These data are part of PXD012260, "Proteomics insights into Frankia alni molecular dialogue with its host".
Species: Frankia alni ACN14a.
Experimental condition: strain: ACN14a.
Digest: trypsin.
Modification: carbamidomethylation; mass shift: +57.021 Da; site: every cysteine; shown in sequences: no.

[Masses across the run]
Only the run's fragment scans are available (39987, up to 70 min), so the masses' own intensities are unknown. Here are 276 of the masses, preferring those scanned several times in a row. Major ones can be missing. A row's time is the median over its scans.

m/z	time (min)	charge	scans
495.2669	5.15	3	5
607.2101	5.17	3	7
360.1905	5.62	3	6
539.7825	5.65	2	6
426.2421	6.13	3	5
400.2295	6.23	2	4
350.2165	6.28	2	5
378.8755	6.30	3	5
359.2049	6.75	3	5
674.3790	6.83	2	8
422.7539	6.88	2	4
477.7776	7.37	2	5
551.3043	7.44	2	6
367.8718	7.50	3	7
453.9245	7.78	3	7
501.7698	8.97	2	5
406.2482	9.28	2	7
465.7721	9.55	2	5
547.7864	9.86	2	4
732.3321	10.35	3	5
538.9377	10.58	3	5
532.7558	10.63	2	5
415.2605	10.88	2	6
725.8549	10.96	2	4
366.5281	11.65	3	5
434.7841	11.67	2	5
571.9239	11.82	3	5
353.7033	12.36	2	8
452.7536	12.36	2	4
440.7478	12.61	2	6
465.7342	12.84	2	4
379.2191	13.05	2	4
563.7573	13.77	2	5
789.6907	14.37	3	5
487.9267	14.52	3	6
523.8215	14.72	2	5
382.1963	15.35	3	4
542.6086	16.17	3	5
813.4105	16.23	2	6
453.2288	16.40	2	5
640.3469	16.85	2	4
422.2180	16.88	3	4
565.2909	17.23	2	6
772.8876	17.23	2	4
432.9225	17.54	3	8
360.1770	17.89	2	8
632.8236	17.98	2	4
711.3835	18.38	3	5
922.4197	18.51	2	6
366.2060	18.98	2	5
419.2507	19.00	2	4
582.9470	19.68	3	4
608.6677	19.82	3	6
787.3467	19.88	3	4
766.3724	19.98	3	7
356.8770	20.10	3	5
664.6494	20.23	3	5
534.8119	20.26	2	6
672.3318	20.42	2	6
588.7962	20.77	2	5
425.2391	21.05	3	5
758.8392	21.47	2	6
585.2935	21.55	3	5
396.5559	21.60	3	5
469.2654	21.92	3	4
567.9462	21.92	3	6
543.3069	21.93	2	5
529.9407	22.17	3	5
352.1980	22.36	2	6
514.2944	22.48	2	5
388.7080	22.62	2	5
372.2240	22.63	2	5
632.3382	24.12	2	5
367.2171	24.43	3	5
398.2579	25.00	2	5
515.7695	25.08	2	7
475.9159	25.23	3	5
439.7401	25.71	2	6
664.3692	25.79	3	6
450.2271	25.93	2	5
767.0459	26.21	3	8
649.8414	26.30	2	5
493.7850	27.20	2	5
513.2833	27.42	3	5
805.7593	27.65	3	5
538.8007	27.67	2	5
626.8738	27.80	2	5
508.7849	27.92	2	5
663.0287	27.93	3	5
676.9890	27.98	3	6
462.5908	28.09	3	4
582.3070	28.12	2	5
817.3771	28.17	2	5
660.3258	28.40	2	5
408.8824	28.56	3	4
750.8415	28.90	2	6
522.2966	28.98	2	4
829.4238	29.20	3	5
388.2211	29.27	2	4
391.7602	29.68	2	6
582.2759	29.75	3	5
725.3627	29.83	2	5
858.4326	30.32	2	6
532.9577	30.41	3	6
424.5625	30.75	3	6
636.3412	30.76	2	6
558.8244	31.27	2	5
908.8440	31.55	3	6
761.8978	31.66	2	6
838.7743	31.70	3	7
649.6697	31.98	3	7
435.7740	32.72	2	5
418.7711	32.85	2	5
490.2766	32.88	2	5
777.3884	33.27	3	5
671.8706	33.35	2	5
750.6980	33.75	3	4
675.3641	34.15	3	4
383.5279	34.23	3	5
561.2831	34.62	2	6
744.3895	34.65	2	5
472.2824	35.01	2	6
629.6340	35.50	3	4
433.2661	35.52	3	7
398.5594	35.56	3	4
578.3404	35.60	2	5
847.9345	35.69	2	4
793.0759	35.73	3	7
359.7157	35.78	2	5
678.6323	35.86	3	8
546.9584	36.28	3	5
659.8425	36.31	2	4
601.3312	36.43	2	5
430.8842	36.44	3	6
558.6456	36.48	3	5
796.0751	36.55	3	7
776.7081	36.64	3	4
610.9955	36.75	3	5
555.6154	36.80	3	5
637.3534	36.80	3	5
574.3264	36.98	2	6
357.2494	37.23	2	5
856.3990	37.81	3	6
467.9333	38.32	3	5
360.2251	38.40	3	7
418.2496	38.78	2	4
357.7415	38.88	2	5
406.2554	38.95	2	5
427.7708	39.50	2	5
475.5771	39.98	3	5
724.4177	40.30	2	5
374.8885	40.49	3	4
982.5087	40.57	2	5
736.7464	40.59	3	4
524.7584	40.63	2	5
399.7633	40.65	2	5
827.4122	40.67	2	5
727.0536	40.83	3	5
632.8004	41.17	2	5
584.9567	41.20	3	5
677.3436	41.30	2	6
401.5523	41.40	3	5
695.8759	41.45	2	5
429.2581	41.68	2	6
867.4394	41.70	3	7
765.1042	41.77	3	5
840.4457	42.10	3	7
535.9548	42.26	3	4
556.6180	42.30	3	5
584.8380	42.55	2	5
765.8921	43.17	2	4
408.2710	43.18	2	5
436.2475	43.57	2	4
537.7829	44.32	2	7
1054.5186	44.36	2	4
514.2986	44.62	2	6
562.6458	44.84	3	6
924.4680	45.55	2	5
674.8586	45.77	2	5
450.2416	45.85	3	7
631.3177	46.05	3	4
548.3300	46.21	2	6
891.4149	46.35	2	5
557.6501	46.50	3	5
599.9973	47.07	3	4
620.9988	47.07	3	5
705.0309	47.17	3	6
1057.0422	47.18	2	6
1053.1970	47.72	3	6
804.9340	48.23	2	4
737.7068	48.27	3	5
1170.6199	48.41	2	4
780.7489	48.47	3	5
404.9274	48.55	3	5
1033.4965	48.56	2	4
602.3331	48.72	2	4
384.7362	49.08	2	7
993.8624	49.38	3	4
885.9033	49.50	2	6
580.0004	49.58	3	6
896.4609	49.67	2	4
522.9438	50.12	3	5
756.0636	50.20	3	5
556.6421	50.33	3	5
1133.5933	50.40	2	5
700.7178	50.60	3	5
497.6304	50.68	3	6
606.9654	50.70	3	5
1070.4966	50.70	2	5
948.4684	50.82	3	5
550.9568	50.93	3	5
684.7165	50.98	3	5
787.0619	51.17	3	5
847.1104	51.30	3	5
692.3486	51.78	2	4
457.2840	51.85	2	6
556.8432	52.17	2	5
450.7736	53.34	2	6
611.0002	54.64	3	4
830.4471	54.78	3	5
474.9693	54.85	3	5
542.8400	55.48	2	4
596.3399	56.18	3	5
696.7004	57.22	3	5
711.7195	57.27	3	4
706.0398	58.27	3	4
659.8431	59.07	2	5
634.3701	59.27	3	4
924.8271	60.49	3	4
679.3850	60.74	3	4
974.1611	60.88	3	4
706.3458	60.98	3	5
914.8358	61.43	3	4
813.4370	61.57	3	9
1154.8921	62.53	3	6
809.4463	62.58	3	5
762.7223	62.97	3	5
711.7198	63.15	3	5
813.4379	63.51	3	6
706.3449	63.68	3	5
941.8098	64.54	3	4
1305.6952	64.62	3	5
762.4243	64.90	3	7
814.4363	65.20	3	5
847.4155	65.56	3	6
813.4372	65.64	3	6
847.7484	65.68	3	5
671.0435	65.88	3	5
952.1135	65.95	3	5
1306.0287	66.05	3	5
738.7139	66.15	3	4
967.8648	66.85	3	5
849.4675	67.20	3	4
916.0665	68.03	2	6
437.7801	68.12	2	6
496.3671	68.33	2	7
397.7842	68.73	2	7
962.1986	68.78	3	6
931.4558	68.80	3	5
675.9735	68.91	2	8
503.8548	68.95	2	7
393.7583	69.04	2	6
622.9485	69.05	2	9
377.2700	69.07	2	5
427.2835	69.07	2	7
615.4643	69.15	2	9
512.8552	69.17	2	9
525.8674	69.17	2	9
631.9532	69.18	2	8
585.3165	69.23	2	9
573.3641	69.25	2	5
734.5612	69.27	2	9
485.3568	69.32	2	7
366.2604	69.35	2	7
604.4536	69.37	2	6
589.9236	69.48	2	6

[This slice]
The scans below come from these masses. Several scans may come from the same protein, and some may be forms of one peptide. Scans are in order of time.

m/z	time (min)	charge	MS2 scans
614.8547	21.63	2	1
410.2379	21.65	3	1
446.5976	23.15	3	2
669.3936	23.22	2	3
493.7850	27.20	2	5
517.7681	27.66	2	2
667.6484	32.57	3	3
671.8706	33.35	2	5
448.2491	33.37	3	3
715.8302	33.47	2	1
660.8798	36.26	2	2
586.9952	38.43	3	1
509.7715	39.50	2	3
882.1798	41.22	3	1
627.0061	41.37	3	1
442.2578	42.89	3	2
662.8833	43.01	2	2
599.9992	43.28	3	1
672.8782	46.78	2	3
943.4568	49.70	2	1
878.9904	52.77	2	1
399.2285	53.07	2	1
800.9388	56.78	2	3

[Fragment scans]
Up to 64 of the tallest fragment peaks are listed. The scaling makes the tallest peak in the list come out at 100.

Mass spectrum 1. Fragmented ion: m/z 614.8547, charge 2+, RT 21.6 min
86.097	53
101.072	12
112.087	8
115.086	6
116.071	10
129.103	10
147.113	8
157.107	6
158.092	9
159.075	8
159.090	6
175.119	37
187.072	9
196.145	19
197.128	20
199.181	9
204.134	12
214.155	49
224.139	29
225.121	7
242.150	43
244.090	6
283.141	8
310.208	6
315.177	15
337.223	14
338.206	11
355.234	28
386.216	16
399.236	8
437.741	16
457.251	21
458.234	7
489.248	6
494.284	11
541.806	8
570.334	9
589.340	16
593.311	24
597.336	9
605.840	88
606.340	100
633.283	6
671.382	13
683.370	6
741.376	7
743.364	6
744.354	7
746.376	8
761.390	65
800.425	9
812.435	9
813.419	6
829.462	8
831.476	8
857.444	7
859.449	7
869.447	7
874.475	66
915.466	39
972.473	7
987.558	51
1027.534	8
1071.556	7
Peptide call: QLIIGDRQTGK
Estimated confidence: 0.99
From: ATP synthase subunit alpha (atpA, Q0RDB2)
Peak labels:
m/z 606.340: prec-NH3^2
m/z 874.475: y8
m/z 761.390: y7
m/z 86.097: immonium L/I
m/z 987.558: y9
m/z 214.155: a2
m/z 242.150: b2
m/z 224.139: b2-H2O
m/z 355.234: b3
m/z 437.741: y8^2
m/z 386.216: int RQT
m/z 589.340: y5
m/z 337.223: b3-H2O
m/z 101.072: a1
m/z 204.134: y2
m/z 338.206: b3-NH3
m/z 494.284: y9^2
m/z 129.103: y1-H2O
m/z 147.113: y1
m/z 159.075: int TG
m/z 541.806: b10^2
m/z 112.087: immonium R-NH3
m/z 857.444: y8-NH3
m/z 225.121: b2-NH3

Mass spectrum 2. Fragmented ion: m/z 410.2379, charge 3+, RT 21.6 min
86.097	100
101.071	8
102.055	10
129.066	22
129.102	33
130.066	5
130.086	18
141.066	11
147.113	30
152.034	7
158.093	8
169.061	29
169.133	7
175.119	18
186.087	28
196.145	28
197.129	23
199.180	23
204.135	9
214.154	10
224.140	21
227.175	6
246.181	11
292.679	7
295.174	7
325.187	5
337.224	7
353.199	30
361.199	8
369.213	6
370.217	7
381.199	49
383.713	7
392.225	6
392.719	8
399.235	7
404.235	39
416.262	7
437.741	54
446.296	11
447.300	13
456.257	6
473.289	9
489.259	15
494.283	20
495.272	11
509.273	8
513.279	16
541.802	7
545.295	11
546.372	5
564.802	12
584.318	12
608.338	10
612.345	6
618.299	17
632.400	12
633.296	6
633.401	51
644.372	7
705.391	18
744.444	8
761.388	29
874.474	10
Same neutral mass as scan 1, in a different charge state and at about the same time. Recurring here: scan 1's b10^2, y1, y2, y7, y8, y8^2 and y9^2.
Peptide call: QLIIGDRQTGK
Estimated confidence: 0.99
From: ATP synthase subunit alpha (atpA, Q0RDB2)
Peak labels:
m/z 86.097: immonium L/I
m/z 437.741: y8^2
m/z 381.199: y7^2
m/z 404.235: prec-H2O^3
m/z 129.102: y1-H2O
m/z 147.113: y1
m/z 761.388: y7
m/z 224.140: b2-H2O
m/z 494.283: y9^2
m/z 130.086: y1-NH3
m/z 874.474: y8
m/z 214.154: a2
m/z 204.135: y2
m/z 101.071: a1
m/z 337.224: b3-H2O
m/z 295.174: y5^2
m/z 541.802: b10^2
Probably co-isolated: TGRPTVEQWR, charge 3, m/z 410.55; its peaks: y1 175.119, y2 361.199, y3 489.259, b5 513.279, b6 612.345, y4 618.299

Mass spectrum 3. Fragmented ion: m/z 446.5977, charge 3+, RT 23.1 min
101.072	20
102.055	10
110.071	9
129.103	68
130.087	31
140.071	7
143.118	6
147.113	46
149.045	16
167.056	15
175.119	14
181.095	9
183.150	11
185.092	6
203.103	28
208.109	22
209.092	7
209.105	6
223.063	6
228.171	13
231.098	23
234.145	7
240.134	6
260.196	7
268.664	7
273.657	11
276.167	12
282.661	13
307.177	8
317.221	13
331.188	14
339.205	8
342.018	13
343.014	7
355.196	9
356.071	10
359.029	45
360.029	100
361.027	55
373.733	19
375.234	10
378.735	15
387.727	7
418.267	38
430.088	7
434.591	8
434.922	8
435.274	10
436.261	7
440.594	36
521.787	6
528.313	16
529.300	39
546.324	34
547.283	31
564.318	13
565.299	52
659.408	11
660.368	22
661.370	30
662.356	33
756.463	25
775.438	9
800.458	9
Peptide call: QPVKEPLQTGIK
Estimated confidence: 0.99
From: ATP synthase subunit alpha (atpA, Q0RDB2)
Peak labels:
m/z 129.103: y1-H2O
m/z 565.299: b5-NH3
m/z 147.113: y1
m/z 529.300: y5-NH3
m/z 418.267: y4
m/z 440.594: prec-H2O^3
m/z 546.324: y5
m/z 662.356: b6-NH3
m/z 130.087: y1-NH3
m/z 661.370: b6-H2O
m/z 756.463: y7
m/z 208.109: b2-H2O
m/z 101.072: a1
m/z 528.313: y5-H2O
m/z 378.735: y7^2
m/z 331.188: b6-H2O^2
m/z 228.171: int VK
m/z 564.318: b5-H2O
m/z 282.661: b5-H2O^2
m/z 317.221: y3
m/z 659.408: y6
m/z 102.055: immonium E
m/z 435.274: b4-H2O
m/z 355.196: int KEP
m/z 775.438: b7-NH3
m/z 307.177: b3-H2O
m/z 339.205: int PLQ
m/z 387.727: b7-H2O^2
m/z 260.196: y2
m/z 436.261: b4-NH3
m/z 209.092: b2-NH3

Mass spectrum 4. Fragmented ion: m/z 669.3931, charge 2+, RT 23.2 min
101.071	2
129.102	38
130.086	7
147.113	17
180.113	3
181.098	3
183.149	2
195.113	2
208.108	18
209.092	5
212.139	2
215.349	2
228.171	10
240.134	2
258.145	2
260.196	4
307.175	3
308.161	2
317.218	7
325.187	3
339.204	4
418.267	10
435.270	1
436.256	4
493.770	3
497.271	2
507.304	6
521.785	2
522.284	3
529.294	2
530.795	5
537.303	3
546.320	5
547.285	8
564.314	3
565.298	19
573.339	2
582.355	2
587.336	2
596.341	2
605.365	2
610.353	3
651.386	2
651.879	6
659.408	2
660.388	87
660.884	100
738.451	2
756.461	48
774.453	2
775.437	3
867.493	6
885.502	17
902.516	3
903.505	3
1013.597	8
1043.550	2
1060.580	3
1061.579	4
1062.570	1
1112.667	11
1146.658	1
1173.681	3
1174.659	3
Same neutral mass as scan 3, at another charge and at about the same time. Shared peaks include that scan's y1, y2, y3, y4, y5, y6 and y7.
Peptide call: QPVKEPLQTGIK
Estimated confidence: 0.99
From: ATP synthase subunit alpha (atpA, Q0RDB2)
Peak labels:
m/z 660.884: prec-NH3^2
m/z 660.388: prec-H2O^2
m/z 756.461: y7
m/z 129.102: y1-H2O
m/z 565.298: b5-NH3
m/z 208.108: b2-H2O
m/z 147.113: y1
m/z 885.502: y8
m/z 1112.667: y10
m/z 418.267: y4
m/z 228.171: int VK
m/z 1013.597: y9
m/z 130.086: y1-NH3
m/z 317.218: y3
m/z 867.493: y8-H2O
m/z 507.304: y9^2
m/z 209.092: b2-NH3
m/z 546.320: y5
m/z 530.795: b10-H2O^2
m/z 339.204: int PLQ
m/z 260.196: y2
m/z 436.256: b4-NH3
m/z 1060.580: b10-H2O
m/z 325.187: b3
m/z 902.516: b8-H2O
m/z 564.314: b5-H2O
m/z 775.437: b7-NH3
m/z 307.175: b3-H2O
m/z 610.353: int PLQTGI
m/z 240.134: int KE-H2O
m/z 659.408: y6
m/z 529.294: y5-NH3
m/z 587.336: b11-H2O^2
m/z 101.071: a1
m/z 738.451: y7-H2O
m/z 497.271: int PLQTG
m/z 308.161: b3-NH3
m/z 774.453: b7-H2O
m/z 605.365: y11^2
m/z 596.341: b11^2
m/z 258.145: int KE
m/z 435.270: b4-H2O

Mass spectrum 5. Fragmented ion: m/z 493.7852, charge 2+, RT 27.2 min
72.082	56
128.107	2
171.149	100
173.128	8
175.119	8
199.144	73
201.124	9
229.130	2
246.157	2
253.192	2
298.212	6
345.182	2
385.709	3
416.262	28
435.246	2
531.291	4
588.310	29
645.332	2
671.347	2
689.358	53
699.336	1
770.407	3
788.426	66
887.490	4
Peptide call: VVVTGDGIAR
Estimated confidence: 0.99
From: ATP synthase subunit alpha (atpA, Q0RDB2)
Peak labels:
m/z 171.149: a2
m/z 199.144: b2
m/z 788.426: y8
m/z 72.082: immonium V
m/z 689.358: y7
m/z 588.310: y6
m/z 416.262: y4
m/z 201.124: int VT
m/z 175.119: y1
m/z 173.128: int VT-CO
m/z 298.212: b3
m/z 531.291: y5
m/z 887.490: y9
m/z 385.709: y8-H2O^2
m/z 435.246: y9-H2O^2
m/z 246.157: y2
m/z 229.130: y2-NH3
m/z 345.182: y7^2
m/z 671.347: y7-H2O

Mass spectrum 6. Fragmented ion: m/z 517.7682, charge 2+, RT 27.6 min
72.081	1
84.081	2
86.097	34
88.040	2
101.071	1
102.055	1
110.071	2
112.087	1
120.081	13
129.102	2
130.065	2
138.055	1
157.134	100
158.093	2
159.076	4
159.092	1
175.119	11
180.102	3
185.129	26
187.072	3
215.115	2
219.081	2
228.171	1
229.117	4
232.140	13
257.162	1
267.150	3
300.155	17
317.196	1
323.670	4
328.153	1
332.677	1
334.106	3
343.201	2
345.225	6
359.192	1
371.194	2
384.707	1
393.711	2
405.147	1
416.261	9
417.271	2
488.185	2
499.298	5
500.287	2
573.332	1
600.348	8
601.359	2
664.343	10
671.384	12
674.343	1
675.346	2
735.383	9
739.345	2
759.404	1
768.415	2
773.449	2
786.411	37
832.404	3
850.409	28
Peptide call: AIDAM[+15.9949]TAIGR
Estimated confidence: 0.99
From: ATP synthase subunit alpha (atpA, Q0RDB2)
Peak labels:
m/z 157.134: a2
m/z 786.411: y8-CH4SO
m/z 86.097: immonium L/I
m/z 850.409: y8
m/z 185.129: b2
m/z 300.155: b3
m/z 232.140: y2
m/z 671.384: y7-CH4SO
m/z 175.119: y1
m/z 664.343: y6
m/z 735.383: y7
m/z 416.261: y4
m/z 600.348: y6-CH4SO
m/z 345.225: y3
m/z 499.298: y5-H2O
m/z 323.670: y6-H2O^2
m/z 159.076: int DA-CO
m/z 229.117: int ID
m/z 334.106: int DAM[+15.9949]
m/z 187.072: int DA
m/z 832.404: y8-H2O
m/z 371.194: b4
m/z 158.093: y1-NH3
m/z 219.081: int AM[+15.9949]
m/z 500.287: y5-NH3
m/z 88.040: immonium D
m/z 343.201: a4
m/z 215.115: y2-NH3
m/z 359.192: y7-H2O^2
m/z 332.677: y6^2
m/z 112.087: immonium R-NH3

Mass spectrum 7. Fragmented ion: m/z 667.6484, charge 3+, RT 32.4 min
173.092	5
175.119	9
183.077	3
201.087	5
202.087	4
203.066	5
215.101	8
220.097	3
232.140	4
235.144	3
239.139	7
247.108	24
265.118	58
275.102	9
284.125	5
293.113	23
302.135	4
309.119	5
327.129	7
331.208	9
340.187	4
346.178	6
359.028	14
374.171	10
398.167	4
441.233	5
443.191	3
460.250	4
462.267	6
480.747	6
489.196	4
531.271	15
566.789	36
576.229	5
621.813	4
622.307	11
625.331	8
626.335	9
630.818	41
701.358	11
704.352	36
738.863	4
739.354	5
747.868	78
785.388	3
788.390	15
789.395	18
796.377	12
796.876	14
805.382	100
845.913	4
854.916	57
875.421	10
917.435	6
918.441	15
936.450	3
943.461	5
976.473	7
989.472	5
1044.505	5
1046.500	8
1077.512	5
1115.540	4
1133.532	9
Peptide call: EYVDSFQATSAGREEVGR
Estimated confidence: 0.99
From: ATP synthase subunit alpha (atpA, Q0RDB2)
Peak labels:
m/z 805.382: y15^2
m/z 747.868: y14^2
m/z 265.118: a2
m/z 854.916: y16^2
m/z 630.818: y12^2
m/z 704.352: y13^2
m/z 566.789: y11^2
m/z 293.113: b2
m/z 531.271: y10^2
m/z 796.876: y15-NH3^2
m/z 796.377: y15-H2O^2
m/z 622.307: y12-NH3^2
m/z 374.171: b3-H2O
m/z 331.208: y3
m/z 275.102: b2-H2O
m/z 175.119: y1
m/z 215.101: int VD
m/z 480.747: y9^2
m/z 173.092: int AT
m/z 739.354: y14-NH3^2
m/z 576.229: b5-H2O
m/z 943.461: y9-NH3
m/z 1044.505: y10-NH3
m/z 203.066: int DS
m/z 284.125: int VDS-H2O
m/z 845.913: y16-H2O^2
m/z 302.135: int VDS
m/z 1115.540: y11-NH3
m/z 621.813: y12-H2O^2
m/z 489.196: b4-H2O
m/z 232.140: y2
m/z 460.250: y4
m/z 738.863: y14-H2O^2
m/z 936.450: y17^2
m/z 785.388: y7-NH3

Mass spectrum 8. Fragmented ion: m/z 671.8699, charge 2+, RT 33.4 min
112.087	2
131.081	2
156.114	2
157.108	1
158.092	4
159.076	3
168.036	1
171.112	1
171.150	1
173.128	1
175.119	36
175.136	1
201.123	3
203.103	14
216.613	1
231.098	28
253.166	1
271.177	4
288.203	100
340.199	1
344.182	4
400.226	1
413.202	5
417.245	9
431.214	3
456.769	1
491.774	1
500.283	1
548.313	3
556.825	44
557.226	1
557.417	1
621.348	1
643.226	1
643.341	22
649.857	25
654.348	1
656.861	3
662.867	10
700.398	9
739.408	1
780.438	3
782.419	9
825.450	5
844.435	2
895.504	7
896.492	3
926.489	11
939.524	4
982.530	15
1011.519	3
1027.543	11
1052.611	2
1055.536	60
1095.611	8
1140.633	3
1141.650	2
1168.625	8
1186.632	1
Peptide call: TELSIRPEEIR
Estimated confidence: 0.99
From: ATP synthase subunit alpha (atpA, Q0RDB2)
Peak labels:
m/z 288.203: y2
m/z 1055.536: b9
m/z 556.825: y9^2
m/z 175.119: y1
m/z 231.098: b2
m/z 643.341: y5
m/z 982.530: y8-NH3
m/z 203.103: a2
m/z 1027.543: a9
m/z 926.489: b8
m/z 662.867: prec-H2O^2
m/z 417.245: y3
m/z 700.398: b6
m/z 782.419: y6-NH3
m/z 1095.611: y9-NH3
m/z 1168.625: b10
m/z 895.504: y7-NH3
m/z 413.202: b4-H2O
m/z 344.182: b3
m/z 271.177: y2-NH3
m/z 158.092: y1-NH3
m/z 1140.633: a10
m/z 201.123: int LS
m/z 431.214: b4
m/z 548.313: y9-NH3^2
m/z 112.087: immonium R-NH3
m/z 456.769: y7^2
m/z 173.128: int LS-CO
m/z 500.283: y8^2
m/z 621.348: y10^2
m/z 491.774: y8-NH3^2
m/z 400.226: y6^2
m/z 157.108: y1-H2O

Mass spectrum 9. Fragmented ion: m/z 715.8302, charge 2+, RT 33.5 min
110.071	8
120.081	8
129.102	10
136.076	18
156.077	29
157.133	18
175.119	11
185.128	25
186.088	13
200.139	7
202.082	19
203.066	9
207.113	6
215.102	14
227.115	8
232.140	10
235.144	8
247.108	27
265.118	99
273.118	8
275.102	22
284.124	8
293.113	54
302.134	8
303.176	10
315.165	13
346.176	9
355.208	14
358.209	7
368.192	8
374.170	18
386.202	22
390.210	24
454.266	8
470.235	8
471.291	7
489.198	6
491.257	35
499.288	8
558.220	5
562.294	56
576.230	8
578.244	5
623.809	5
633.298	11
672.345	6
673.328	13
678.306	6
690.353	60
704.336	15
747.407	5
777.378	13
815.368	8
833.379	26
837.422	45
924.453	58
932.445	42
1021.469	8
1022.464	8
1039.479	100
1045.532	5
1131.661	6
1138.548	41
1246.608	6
Against scan 7, this peptide measures about 570.28 Da lighter. Recurring here: scan 7's b2, y1 and y2.
Peptide call: EYVDSFQATSAGR
Estimated confidence: 0.99
From: ATP synthase subunit alpha (atpA, Q0RDB2)
Peak labels:
m/z 1039.479: y10
m/z 265.118: a2
m/z 690.353: y7
m/z 924.453: y9
m/z 562.294: y6
m/z 293.113: b2
m/z 837.422: y8
m/z 1138.548: y11
m/z 491.257: y5
m/z 390.210: y4
m/z 275.102: b2-H2O
m/z 136.076: immonium Y
m/z 374.170: b3-H2O
m/z 215.102: int VD
m/z 673.328: y7-NH3
m/z 175.119: y1
m/z 303.176: y3
m/z 232.140: y2
m/z 203.066: int DS
m/z 120.081: immonium F
m/z 284.124: int VDS-H2O
m/z 576.230: b5-H2O
m/z 302.134: int VDS
m/z 1022.464: y10-H2O M+1
m/z 1021.469: y10-H2O
m/z 672.345: y7-H2O
m/z 489.198: b4-H2O
Probably co-isolated: IASNIVEAYDKAH, charge 2, m/z 715.87; its peaks: y1 156.077, b2 185.128, y2 227.115, y3 355.208, b4 386.202, y4 470.235, b5 499.288, y5 633.298, y6 704.336, y7 833.379, y8 932.445, y9 1045.532, y11 1246.608

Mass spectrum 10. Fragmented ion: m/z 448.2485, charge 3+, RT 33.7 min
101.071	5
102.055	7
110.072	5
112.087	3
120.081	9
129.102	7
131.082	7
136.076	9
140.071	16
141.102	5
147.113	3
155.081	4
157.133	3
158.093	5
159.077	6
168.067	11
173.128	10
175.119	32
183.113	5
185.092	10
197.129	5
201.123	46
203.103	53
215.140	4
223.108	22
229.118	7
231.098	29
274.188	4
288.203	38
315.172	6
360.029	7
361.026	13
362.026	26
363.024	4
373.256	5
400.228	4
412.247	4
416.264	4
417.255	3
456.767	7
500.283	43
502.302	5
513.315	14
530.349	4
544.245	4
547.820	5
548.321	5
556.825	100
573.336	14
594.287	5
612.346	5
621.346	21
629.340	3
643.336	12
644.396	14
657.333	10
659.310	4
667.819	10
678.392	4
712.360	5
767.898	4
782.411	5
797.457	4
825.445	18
Same neutral mass as scan 8, in a different charge state and at about the same time. Recurring here: scan 8's y1, y2, y5, y6^2, y7^2, y8^2, y9^2 and y10^2.
Peptide call: TELSIRPEEIR
Estimated confidence: 0.99
From: ATP synthase subunit alpha (atpA, Q0RDB2)
Peak labels:
m/z 556.825: y9^2
m/z 203.103: a2
m/z 201.123: int LS
m/z 500.283: y8^2
m/z 288.203: y2
m/z 175.119: y1
m/z 231.098: b2
m/z 621.346: y10^2
m/z 643.336: y5
m/z 173.128: int LS-CO
m/z 102.055: immonium E
m/z 456.767: y7^2
m/z 548.321: y9-H2O^2 M+1
m/z 158.093: y1-NH3
m/z 612.346: y10-H2O^2
m/z 547.820: y9-H2O^2
m/z 183.113: int LS-H2O
m/z 782.411: y6-NH3
m/z 797.457: b7
m/z 400.228: y6^2
m/z 112.087: immonium R-NH3

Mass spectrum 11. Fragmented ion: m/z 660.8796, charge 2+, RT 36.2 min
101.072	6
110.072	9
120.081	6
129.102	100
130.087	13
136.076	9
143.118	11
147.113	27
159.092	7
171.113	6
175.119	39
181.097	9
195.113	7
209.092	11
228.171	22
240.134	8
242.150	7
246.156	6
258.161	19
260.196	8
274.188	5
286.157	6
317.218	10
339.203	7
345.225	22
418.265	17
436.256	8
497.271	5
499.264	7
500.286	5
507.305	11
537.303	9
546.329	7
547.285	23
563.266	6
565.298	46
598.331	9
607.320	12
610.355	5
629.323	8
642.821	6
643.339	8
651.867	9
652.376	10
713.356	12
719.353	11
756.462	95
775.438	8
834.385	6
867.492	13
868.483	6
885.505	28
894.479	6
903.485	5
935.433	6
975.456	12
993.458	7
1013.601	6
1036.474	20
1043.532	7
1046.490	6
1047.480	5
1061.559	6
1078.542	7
Relative to scan 3, this peptide measures about 17.03 Da lighter. Shared peaks include scan 3's y1, y2, y3, y4, y5 and y7.
Peptide call: [-17.0265]-QPVKEPLQTGIK
Estimated confidence: 0.99
From: ATP synthase subunit alpha (atpA, Q0RDB2)
Peak labels:
m/z 129.102: y1-H2O
m/z 756.462: y7
m/z 565.298: b5
m/z 885.505: y8
m/z 147.113: y1
m/z 547.285: b5-H2O
m/z 228.171: int VK
m/z 418.265: y4
m/z 867.492: y8-H2O
m/z 130.087: y1-NH3
m/z 507.305: y9^2
m/z 209.092: b2
m/z 143.118: int GI-CO
m/z 652.376: prec-NH3^2
m/z 317.218: y3
m/z 651.867: prec-H2O^2
m/z 537.303: a5
m/z 181.097: a2
m/z 260.196: y2
m/z 436.256: b4
m/z 775.438: b7
m/z 339.203: int PLQ
m/z 546.329: y5
m/z 242.150: int LQ
m/z 171.113: int GI
m/z 1013.601: y9
m/z 868.483: y8-NH3
m/z 1061.559: b10
m/z 101.072: immonium Q
m/z 497.271: int PLQTG
m/z 903.485: b8
m/z 610.355: int PLQTGI

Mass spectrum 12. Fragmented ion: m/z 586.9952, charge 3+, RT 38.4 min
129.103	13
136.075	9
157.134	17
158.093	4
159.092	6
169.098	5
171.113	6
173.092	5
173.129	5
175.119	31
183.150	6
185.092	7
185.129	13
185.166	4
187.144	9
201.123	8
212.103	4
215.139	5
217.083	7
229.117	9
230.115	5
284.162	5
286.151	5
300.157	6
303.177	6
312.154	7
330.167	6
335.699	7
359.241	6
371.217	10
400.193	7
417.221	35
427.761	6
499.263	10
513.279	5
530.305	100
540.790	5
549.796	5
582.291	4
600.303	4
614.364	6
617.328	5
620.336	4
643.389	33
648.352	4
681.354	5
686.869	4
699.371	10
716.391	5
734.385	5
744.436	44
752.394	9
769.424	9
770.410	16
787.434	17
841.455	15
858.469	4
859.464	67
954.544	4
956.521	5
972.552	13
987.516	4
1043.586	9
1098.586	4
Peptide call: QTGKTTVAIDTIINQR
Estimated confidence: 0.99
From: ATP synthase subunit alpha (atpA, Q0RDB2)
Peak labels:
m/z 530.305: y4
m/z 859.464: y7
m/z 744.436: y6
m/z 417.221: y3
m/z 643.389: y5
m/z 175.119: y1
m/z 787.434: b8
m/z 157.134: int AI-CO
m/z 770.410: b8-NH3
m/z 841.455: y7-H2O
m/z 972.552: y8
m/z 185.129: int AI
m/z 699.371: b7-NH3
m/z 229.117: int ID
m/z 769.424: b8-H2O
m/z 187.144: int TI-CO
m/z 1043.586: y9
m/z 201.123: int TV
m/z 217.083: int DT
m/z 400.193: y3-NH3
m/z 312.154: int IDT-H2O
m/z 300.157: int AID
m/z 171.113: int VA
m/z 303.177: y2
m/z 330.167: int IDT
m/z 215.139: int TI
m/z 716.391: b7
m/z 549.796: b11-H2O^2
m/z 617.328: b6
m/z 286.151: y2-NH3
m/z 230.115: b2
m/z 173.129: int TV-CO
m/z 513.279: y4-NH3
m/z 158.093: y1-NH3
m/z 600.303: b6-NH3
m/z 212.103: b2-H2O
m/z 1098.586: b11-H2O
m/z 954.544: y8-H2O

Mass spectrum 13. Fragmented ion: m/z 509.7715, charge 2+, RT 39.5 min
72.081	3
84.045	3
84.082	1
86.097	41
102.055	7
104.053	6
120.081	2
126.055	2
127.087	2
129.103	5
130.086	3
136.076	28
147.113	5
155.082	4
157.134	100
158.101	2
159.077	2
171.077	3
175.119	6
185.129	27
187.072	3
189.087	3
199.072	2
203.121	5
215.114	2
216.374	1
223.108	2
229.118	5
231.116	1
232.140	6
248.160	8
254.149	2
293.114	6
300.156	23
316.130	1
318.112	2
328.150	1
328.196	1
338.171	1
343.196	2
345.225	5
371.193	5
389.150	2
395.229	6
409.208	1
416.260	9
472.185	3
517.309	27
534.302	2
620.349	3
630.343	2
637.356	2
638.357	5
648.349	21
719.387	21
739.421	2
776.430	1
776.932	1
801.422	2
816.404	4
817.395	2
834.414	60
Against scan 6, this peptide measures about 15.99 Da lighter. The peaks in common include that scan's b2, b3, b4, y1, y2, y3 and y4. Moved by the same mass: scan 6's y6 to 648.349, y7 to 719.387, y8 to 834.414.
Peptide call: AIDAMTAIGR
Estimated confidence: 0.99
From: ATP synthase subunit alpha (atpA, Q0RDB2)
Peak labels:
m/z 157.134: a2
m/z 834.414: y8
m/z 86.097: immonium L/I
m/z 517.309: y5
m/z 185.129: b2
m/z 300.156: b3
m/z 648.349: y6
m/z 719.387: y7
m/z 416.260: y4
m/z 175.119: y1
m/z 104.053: immonium M
m/z 232.140: y2
m/z 345.225: y3
m/z 229.118: int ID
m/z 371.193: b4
m/z 816.404: y8-H2O
m/z 187.072: int DA
m/z 318.112: int DAM
m/z 159.077: int DA-CO
m/z 215.114: y2-NH3
m/z 630.343: y6-H2O
m/z 343.196: a4
m/z 328.196: y3-NH3

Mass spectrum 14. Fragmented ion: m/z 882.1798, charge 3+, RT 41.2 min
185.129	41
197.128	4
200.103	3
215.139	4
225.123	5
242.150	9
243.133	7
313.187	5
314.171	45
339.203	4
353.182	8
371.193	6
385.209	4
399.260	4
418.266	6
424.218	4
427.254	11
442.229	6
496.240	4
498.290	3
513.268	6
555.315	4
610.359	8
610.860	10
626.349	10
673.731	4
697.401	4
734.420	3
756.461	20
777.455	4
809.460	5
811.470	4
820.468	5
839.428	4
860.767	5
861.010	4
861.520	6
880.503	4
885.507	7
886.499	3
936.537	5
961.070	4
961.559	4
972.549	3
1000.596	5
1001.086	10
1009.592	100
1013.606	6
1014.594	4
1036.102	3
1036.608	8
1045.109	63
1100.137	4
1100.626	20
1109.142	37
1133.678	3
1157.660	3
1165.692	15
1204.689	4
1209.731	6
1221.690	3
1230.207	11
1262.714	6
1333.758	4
Peptide call: ALELQAPTVVQRQPVKEPLQTGIK isolated at M+1
Estimated confidence: 0.99
From: ATP synthase subunit alpha (atpA, Q0RDB2)
Peak labels:
m/z 1009.592: y18^2
m/z 1045.109: y19^2
m/z 314.171: b3
m/z 185.129: b2
m/z 1109.142: y20^2
m/z 1100.626: y20-NH3^2
m/z 756.461: y7
m/z 1165.692: y21^2
m/z 1230.207: y22^2
m/z 427.254: b4
m/z 1001.086: y18-NH3^2
m/z 626.349: b6
m/z 242.150: int LQ
m/z 353.182: int ELQ-H2O
m/z 1036.608: y19-NH3^2
m/z 610.359: int PLQTGI
m/z 243.133: int LE
m/z 885.507: y8
m/z 1209.731: y11
m/z 371.193: int ELQ
m/z 418.266: y4
m/z 1013.606: y9
m/z 442.229: int ELQA
m/z 1000.596: y18-H2O^2
m/z 820.468: y22^3
m/z 225.123: int LE-H2O
m/z 313.187: int LQA
m/z 861.010: y15^2
m/z 555.315: b5
m/z 399.260: a4
m/z 215.139: int LE-CO
m/z 1100.137: y20-H2O^2
m/z 811.470: y14^2
m/z 197.128: int PV
m/z 777.455: y21^3
m/z 339.203: int PLQ
m/z 961.070: y17^2
m/z 1221.690: y22-NH3^2
m/z 1036.102: y19-H2O^2
m/z 200.103: int QA

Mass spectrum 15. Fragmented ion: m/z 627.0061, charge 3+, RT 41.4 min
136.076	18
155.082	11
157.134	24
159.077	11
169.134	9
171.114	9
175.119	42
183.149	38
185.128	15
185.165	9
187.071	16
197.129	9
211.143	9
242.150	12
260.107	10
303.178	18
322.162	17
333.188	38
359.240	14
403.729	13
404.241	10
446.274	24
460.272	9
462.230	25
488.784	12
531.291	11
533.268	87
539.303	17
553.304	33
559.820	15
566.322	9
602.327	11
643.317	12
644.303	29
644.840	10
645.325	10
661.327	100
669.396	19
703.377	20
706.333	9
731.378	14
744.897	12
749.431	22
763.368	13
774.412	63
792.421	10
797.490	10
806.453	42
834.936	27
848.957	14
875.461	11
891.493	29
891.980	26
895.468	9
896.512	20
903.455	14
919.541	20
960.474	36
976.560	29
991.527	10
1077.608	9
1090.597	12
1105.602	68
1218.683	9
Peptide call: PLGRPIDGLGEIQAEGTR
Estimated confidence: 0.99
From: ATP synthase subunit alpha (atpA, Q0RDB2)
Peak labels:
m/z 661.327: y6
m/z 533.268: y5
m/z 1105.602: b11
m/z 774.412: y7
m/z 806.453: b8
m/z 175.119: y1
m/z 333.188: y3
m/z 183.149: a2
m/z 960.474: y9
m/z 553.304: b11^2
m/z 644.303: y6-NH3
m/z 976.560: b10
m/z 834.936: y16^2
m/z 462.230: y4
m/z 749.431: b7
m/z 919.541: b9
m/z 322.162: y6-H2O^2
m/z 187.071: int GE
m/z 903.455: y8
m/z 403.729: b8^2
m/z 643.317: y6-H2O
m/z 242.150: int IQ
m/z 488.784: b10^2
m/z 159.077: int GT
m/z 211.143: b2
m/z 460.272: b9^2
m/z 171.114: int LG
m/z 1218.683: b12
m/z 1077.608: a11

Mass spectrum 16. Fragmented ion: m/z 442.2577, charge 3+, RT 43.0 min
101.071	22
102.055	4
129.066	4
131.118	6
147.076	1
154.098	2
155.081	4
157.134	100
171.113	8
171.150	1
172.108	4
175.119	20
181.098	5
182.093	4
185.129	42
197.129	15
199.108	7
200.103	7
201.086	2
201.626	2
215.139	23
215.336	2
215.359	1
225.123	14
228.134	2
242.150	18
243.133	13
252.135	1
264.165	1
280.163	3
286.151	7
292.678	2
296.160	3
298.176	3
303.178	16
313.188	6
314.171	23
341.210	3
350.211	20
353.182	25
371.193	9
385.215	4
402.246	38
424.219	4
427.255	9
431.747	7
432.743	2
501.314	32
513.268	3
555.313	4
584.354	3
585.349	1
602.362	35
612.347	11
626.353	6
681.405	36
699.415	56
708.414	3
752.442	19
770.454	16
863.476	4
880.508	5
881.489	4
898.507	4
Peptide call: ALELQAPTVVQR
Estimated confidence: 0.99
From: ATP synthase subunit alpha (atpA, Q0RDB2)
Peak labels:
m/z 157.134: a2
m/z 699.415: y6
m/z 185.129: b2
m/z 402.246: y3
m/z 681.405: y6-H2O
m/z 602.362: y5
m/z 501.314: y4
m/z 353.182: int ELQ-H2O
m/z 215.139: int LE-CO
m/z 314.171: b3
m/z 101.071: immonium Q
m/z 175.119: y1
m/z 350.211: y6^2
m/z 752.442: y7-H2O
m/z 242.150: int LQ
m/z 303.178: y2
m/z 770.454: y7
m/z 225.123: int LE-H2O
m/z 243.133: int LE
m/z 371.193: int ELQ
m/z 427.255: b4
m/z 171.113: int PT-CO
m/z 199.108: int PT
m/z 200.103: int QA
m/z 286.151: y2-NH3
m/z 313.188: int LQA
m/z 626.353: b6
m/z 880.508: y8-H2O
m/z 181.098: int PT-H2O
m/z 385.215: y3-NH3
m/z 898.507: y8
m/z 172.108: int QA-CO
m/z 555.313: b5
m/z 881.489: y8-NH3
m/z 102.055: immonium E
m/z 280.163: int PTV-H2O
m/z 584.354: y5-H2O
m/z 296.160: b3-H2O
m/z 298.176: int PTV
m/z 201.626: y3^2
m/z 292.678: y5-H2O^2
m/z 228.134: int VQ

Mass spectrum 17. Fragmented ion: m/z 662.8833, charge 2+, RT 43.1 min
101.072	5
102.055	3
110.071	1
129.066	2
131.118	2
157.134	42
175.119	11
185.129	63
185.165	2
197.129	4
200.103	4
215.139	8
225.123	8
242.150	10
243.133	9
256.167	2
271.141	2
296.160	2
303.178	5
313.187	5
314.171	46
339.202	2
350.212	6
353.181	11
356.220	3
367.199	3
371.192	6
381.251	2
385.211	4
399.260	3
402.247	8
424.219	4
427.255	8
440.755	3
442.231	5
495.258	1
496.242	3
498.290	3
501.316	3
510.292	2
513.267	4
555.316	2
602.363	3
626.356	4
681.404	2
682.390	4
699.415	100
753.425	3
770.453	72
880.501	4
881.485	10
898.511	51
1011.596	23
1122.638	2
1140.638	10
The same neutral mass as scan 16, in a different charge state and at about the same time. The peaks in common include scan 16's y2, y3, y4, y5, y6, y6^2, y7 and y8.
Peptide call: ALELQAPTVVQR
Estimated confidence: 0.99
From: ATP synthase subunit alpha (atpA, Q0RDB2)
Peak labels:
m/z 699.415: y6
m/z 770.453: y7
m/z 185.129: b2
m/z 898.511: y8
m/z 314.171: b3
m/z 157.134: a2
m/z 1011.596: y9
m/z 175.119: y1
m/z 353.181: int ELQ-H2O
m/z 242.150: int LQ
m/z 881.485: y8-NH3
m/z 1140.638: y10
m/z 243.133: int LE
m/z 225.123: int LE-H2O
m/z 427.255: b4
m/z 402.247: y3
m/z 215.139: int LE-CO
m/z 371.192: int ELQ
m/z 350.212: y6^2
m/z 303.178: y2
m/z 313.187: int LQA
m/z 101.072: immonium Q
m/z 442.231: int ELQA
m/z 626.356: b6
m/z 200.103: int QA
m/z 880.501: y8-H2O
m/z 682.390: y6-NH3
m/z 102.055: immonium E
m/z 399.260: a4
m/z 602.363: y5
m/z 440.755: y8-H2O^2
m/z 501.316: y4
m/z 356.220: int LEL
m/z 753.425: y7-NH3
m/z 555.316: b5
m/z 296.160: b3-H2O
m/z 681.404: y6-H2O
m/z 1122.638: y10-H2O

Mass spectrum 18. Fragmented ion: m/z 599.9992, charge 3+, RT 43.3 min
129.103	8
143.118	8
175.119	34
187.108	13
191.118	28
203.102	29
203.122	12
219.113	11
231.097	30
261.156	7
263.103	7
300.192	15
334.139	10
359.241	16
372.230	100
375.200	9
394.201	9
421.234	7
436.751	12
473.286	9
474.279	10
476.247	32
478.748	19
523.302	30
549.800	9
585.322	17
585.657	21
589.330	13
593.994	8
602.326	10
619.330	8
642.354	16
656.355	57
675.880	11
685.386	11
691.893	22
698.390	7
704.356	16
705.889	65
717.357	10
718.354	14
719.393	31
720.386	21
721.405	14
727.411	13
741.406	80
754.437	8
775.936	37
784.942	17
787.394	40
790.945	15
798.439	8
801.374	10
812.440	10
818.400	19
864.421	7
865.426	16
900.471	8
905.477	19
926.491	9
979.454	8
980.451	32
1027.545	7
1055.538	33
Compared with scan 8, the neutral mass is about 455.25 Da heavier. The peaks in common include that scan's b2, b8, b9 and y1.
Peptide call: TELSIRPEEIRDALR
Estimated confidence: 0.90
From: ATP synthase subunit alpha (atpA, Q0RDB2)
Peak labels:
m/z 372.230: y6^2
m/z 775.936: y13-NH3^2
m/z 175.119: y1
m/z 1055.538: b9
m/z 719.393: y12-NH3^2
m/z 231.097: b2
m/z 523.302: y13^3
m/z 203.102: a2
m/z 720.386: b12^2
m/z 359.241: y3
m/z 436.751: y7^2
m/z 675.880: y11-NH3^2
m/z 812.440: b14^2
m/z 926.491: b8
m/z 549.800: y9^2
m/z 593.994: prec-H2O^3
m/z 619.330: y10-NH3^2
m/z 1027.545: a9

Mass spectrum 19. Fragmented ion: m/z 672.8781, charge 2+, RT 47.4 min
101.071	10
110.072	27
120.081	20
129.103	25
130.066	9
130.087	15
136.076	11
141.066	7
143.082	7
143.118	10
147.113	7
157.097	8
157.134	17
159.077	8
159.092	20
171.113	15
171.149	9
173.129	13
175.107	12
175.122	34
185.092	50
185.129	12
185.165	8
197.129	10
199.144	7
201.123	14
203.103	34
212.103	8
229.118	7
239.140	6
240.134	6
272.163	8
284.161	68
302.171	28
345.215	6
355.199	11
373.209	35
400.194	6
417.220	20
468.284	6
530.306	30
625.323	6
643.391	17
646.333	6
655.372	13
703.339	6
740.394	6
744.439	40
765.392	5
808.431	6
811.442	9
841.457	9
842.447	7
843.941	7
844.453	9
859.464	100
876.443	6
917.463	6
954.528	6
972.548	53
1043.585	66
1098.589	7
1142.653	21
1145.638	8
Relative to scan 12, this peptide measures about 414.22 Da lighter. Shared peaks include scan 12's y1, y3, y4, y5, y6, y7, y8 and y9. Shifted by that mass: scan 12's b6 to 203.103 (b2 here), b7 to 302.171 (b3 here), b8 to 373.209 (b4 here).
Peptide call: TTVAIDTIINQR
Estimated confidence: 0.99
From: ATP synthase subunit alpha (atpA, Q0RDB2)
Peak labels:
m/z 859.464: y7
m/z 284.161: b3-H2O
m/z 1043.585: y9
m/z 972.548: y8
m/z 185.092: b2-H2O
m/z 744.439: y6
m/z 373.209: b4
m/z 175.122: y1
m/z 203.103: b2
m/z 530.306: y4
m/z 302.171: b3
m/z 1142.653: y10
m/z 417.220: y3
m/z 157.134: int AI-CO
m/z 643.391: y5
m/z 171.113: int VA
m/z 201.123: int TV
m/z 173.129: int TV-CO
m/z 185.129: int AI
m/z 175.107: a2
m/z 355.199: b4-H2O
m/z 143.118: int VA-CO
m/z 101.071: immonium Q
m/z 841.457: y7-H2O
m/z 272.163: int TVA
m/z 229.118: int ID
m/z 468.284: b5-H2O
m/z 400.194: y3-NH3
m/z 345.215: a4

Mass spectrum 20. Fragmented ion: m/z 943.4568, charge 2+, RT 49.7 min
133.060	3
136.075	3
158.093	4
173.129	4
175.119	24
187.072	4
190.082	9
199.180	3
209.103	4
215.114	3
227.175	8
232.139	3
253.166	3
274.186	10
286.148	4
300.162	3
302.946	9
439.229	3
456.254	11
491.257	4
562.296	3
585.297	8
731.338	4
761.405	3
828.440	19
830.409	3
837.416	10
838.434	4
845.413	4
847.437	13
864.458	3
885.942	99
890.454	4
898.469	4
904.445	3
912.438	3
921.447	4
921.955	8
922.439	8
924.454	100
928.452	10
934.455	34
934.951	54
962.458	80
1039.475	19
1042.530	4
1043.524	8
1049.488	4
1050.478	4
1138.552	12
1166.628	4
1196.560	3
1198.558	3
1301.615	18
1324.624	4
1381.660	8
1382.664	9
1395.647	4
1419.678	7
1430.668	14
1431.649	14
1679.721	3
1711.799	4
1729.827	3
Relative to scan 9, this peptide measures about 455.25 Da heavier. Recurring here: scan 9's y1, y2, y5, y6, y8, y9, y10 and y11.
Peptide call: DALREYVDSFQATSAGR
Estimated confidence: 0.99
From: ATP synthase subunit alpha (atpA, Q0RDB2)
Peak labels:
m/z 924.454: y9
m/z 885.942: y16^2
m/z 962.458: b8
m/z 934.951: prec-NH3^2
m/z 934.455: prec-H2O^2
m/z 175.119: y1
m/z 1039.475: y10
m/z 1301.615: y12
m/z 1430.668: y13
m/z 847.437: b7
m/z 1138.552: y11
m/z 456.254: b4
m/z 837.416: y8
m/z 585.297: b5
m/z 1324.624: b11
m/z 491.257: y5
m/z 731.338: b6-NH3
m/z 286.148: y3-NH3
m/z 1049.488: b9
m/z 187.072: b2
m/z 1395.647: b12
m/z 158.093: y1-NH3
m/z 1711.799: b16
m/z 562.296: y6
m/z 830.409: b7-NH3
m/z 1196.560: b10
m/z 215.114: y2-NH3
m/z 232.139: y2
m/z 439.229: b4-NH3
m/z 136.075: immonium Y

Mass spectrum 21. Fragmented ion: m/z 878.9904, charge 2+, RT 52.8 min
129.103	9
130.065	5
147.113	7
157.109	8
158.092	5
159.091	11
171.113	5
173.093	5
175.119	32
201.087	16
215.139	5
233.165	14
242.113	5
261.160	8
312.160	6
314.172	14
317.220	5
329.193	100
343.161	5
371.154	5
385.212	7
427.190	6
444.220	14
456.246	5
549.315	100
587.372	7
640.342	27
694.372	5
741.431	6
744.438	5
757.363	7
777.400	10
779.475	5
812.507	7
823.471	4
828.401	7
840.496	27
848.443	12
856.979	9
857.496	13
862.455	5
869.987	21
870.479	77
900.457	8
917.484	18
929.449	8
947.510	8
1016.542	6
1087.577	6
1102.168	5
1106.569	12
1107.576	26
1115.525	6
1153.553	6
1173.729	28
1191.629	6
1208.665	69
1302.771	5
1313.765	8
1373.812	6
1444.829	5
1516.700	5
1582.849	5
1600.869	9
Peptide call: RTGEILAVPVGDGFLGR
Estimated confidence: 0.90
From: ATP synthase subunit alpha (atpA, Q0RDB2)
Peak labels:
m/z 549.315: y5
m/z 870.479: prec-NH3^2
m/z 1208.665: b12
m/z 175.119: y1
m/z 840.496: b8
m/z 869.987: prec-H2O^2
m/z 917.484: y9
m/z 233.165: int FL-CO
m/z 444.220: b4
m/z 1600.869: y16
m/z 261.160: int FL
m/z 900.457: y9-NH3
m/z 1313.765: y13
m/z 157.109: y1-H2O
m/z 741.431: b7
m/z 1087.577: y11
m/z 427.190: b4-NH3
m/z 1191.629: b12-NH3
m/z 1016.542: y10
m/z 158.092: y1-NH3
m/z 171.113: int AV
m/z 1582.849: b16
m/z 823.471: b8-NH3

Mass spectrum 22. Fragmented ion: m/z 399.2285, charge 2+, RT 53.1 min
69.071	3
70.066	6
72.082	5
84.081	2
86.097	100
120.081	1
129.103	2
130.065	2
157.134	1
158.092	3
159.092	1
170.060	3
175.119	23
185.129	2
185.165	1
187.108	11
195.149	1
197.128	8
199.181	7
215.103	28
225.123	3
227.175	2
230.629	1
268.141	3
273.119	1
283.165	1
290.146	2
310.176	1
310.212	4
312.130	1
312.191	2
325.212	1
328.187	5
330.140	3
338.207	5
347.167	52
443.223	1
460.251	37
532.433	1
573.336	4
Peptide call: [-17.0265]-QLIIGDR
Estimated confidence: 0.99
From: ATP synthase subunit alpha (atpA, Q0RDB2)
Peak labels:
m/z 86.097: immonium L/I
m/z 347.167: y3
m/z 460.251: y4
m/z 175.119: y1
m/z 197.128: a2
m/z 199.181: int LI-CO
m/z 338.207: b3
m/z 573.336: y5
m/z 310.212: a3
m/z 225.123: b2
m/z 158.092: y1-NH3
m/z 330.140: y3-NH3
m/z 227.175: int LI
m/z 290.146: y2
m/z 443.223: y4-NH3
m/z 230.629: y4^2
m/z 273.119: y2-NH3

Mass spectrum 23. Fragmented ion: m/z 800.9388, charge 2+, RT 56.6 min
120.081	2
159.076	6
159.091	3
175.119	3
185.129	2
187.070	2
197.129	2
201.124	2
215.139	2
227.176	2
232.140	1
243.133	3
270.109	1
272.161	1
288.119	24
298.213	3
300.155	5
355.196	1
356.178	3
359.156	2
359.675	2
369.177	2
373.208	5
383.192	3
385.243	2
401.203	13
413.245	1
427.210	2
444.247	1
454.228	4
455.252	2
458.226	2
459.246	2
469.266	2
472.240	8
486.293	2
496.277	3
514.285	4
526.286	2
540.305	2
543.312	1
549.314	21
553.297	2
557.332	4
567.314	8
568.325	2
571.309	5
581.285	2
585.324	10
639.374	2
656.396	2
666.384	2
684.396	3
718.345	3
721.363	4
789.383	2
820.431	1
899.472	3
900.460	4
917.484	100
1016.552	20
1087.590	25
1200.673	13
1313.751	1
Compared with scan 21, the neutral mass is about 156.10 Da lighter. Recurring here: that scan's y1, y5, y9, y10, y11 and y13. Shifted by that mass: scan 21's b4 to 288.119 (b3 here), b7 to 585.324 (b6 here), b8 to 684.396 (b7 here).
Peptide call: TGEILAVPVGDGFLGR
Estimated confidence: 0.99
From: ATP synthase subunit alpha (atpA, Q0RDB2)
Peak labels:
m/z 917.484: y9
m/z 1087.590: y11
m/z 288.119: b3
m/z 549.314: y5
m/z 1016.552: y10
m/z 1200.673: y12
m/z 401.203: b4
m/z 585.324: b6
m/z 567.314: b6-H2O
m/z 159.076: b2
m/z 300.155: int GEI
m/z 373.208: a4
m/z 514.285: b5
m/z 557.332: a6
m/z 900.460: y9-NH3
m/z 721.363: y7
m/z 383.192: b4-H2O
m/z 298.213: int ILA
m/z 175.119: y1
m/z 496.277: b5-H2O
m/z 899.472: y9-H2O
m/z 684.396: b7
m/z 243.133: int EI
m/z 227.176: int IL
m/z 666.384: b7-H2O
m/z 459.246: y9^2
m/z 486.293: a5
m/z 120.081: immonium F
m/z 215.139: int EI-CO
m/z 187.070: int GE
m/z 656.396: a7
m/z 369.177: int PVGD
m/z 185.129: int LA
m/z 197.129: int VP
m/z 820.431: y8
m/z 1313.751: y13
m/z 270.109: b3-H2O
m/z 232.140: y2

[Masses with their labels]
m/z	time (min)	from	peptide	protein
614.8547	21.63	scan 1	QLIIGDRQTGK	atpA
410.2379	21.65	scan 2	QLIIGDRQTGK	atpA
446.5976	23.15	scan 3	QPVKEPLQTGIK	atpA
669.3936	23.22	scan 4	QPVKEPLQTGIK	atpA
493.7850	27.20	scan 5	VVVTGDGIAR	atpA
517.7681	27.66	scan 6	AIDAM[+15.9949]TAIGR	atpA
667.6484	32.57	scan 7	EYVDSFQATSAGREEVGR	atpA
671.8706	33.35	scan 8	TELSIRPEEIR	atpA
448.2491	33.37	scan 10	TELSIRPEEIR	atpA
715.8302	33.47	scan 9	EYVDSFQATSAGR	atpA
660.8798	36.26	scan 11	[-17.0265]-QPVKEPLQTGIK	atpA
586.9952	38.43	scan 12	QTGKTTVAIDTIINQR	atpA
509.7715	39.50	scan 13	AIDAMTAIGR	atpA
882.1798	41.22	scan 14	ALELQAPTVVQRQPVKEPLQTGIK isolated at M+1	atpA
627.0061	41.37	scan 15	PLGRPIDGLGEIQAEGTR	atpA
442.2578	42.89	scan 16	ALELQAPTVVQR	atpA
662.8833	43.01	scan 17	ALELQAPTVVQR	atpA
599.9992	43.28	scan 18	TELSIRPEEIRDALR	atpA
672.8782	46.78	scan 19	TTVAIDTIINQR	atpA
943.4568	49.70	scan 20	DALREYVDSFQATSAGR	atpA
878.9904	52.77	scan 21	RTGEILAVPVGDGFLGR	atpA
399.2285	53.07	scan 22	[-17.0265]-QLIIGDR	atpA
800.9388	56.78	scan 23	TGEILAVPVGDGFLGR	atpA

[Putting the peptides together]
- Scans 1, 2, 3, 4, 5, 6, 7, 8, 9, 10, 11, 12, 13, 14, 15, 16, 17, 18, 19, 20, 21, 22 and 23: 17 peptides of ATP synthase subunit alpha (atpA, Q0RDB2). These scans cover residues 2-44, 94-110, 114-165 and 169-191 of its 552 residues.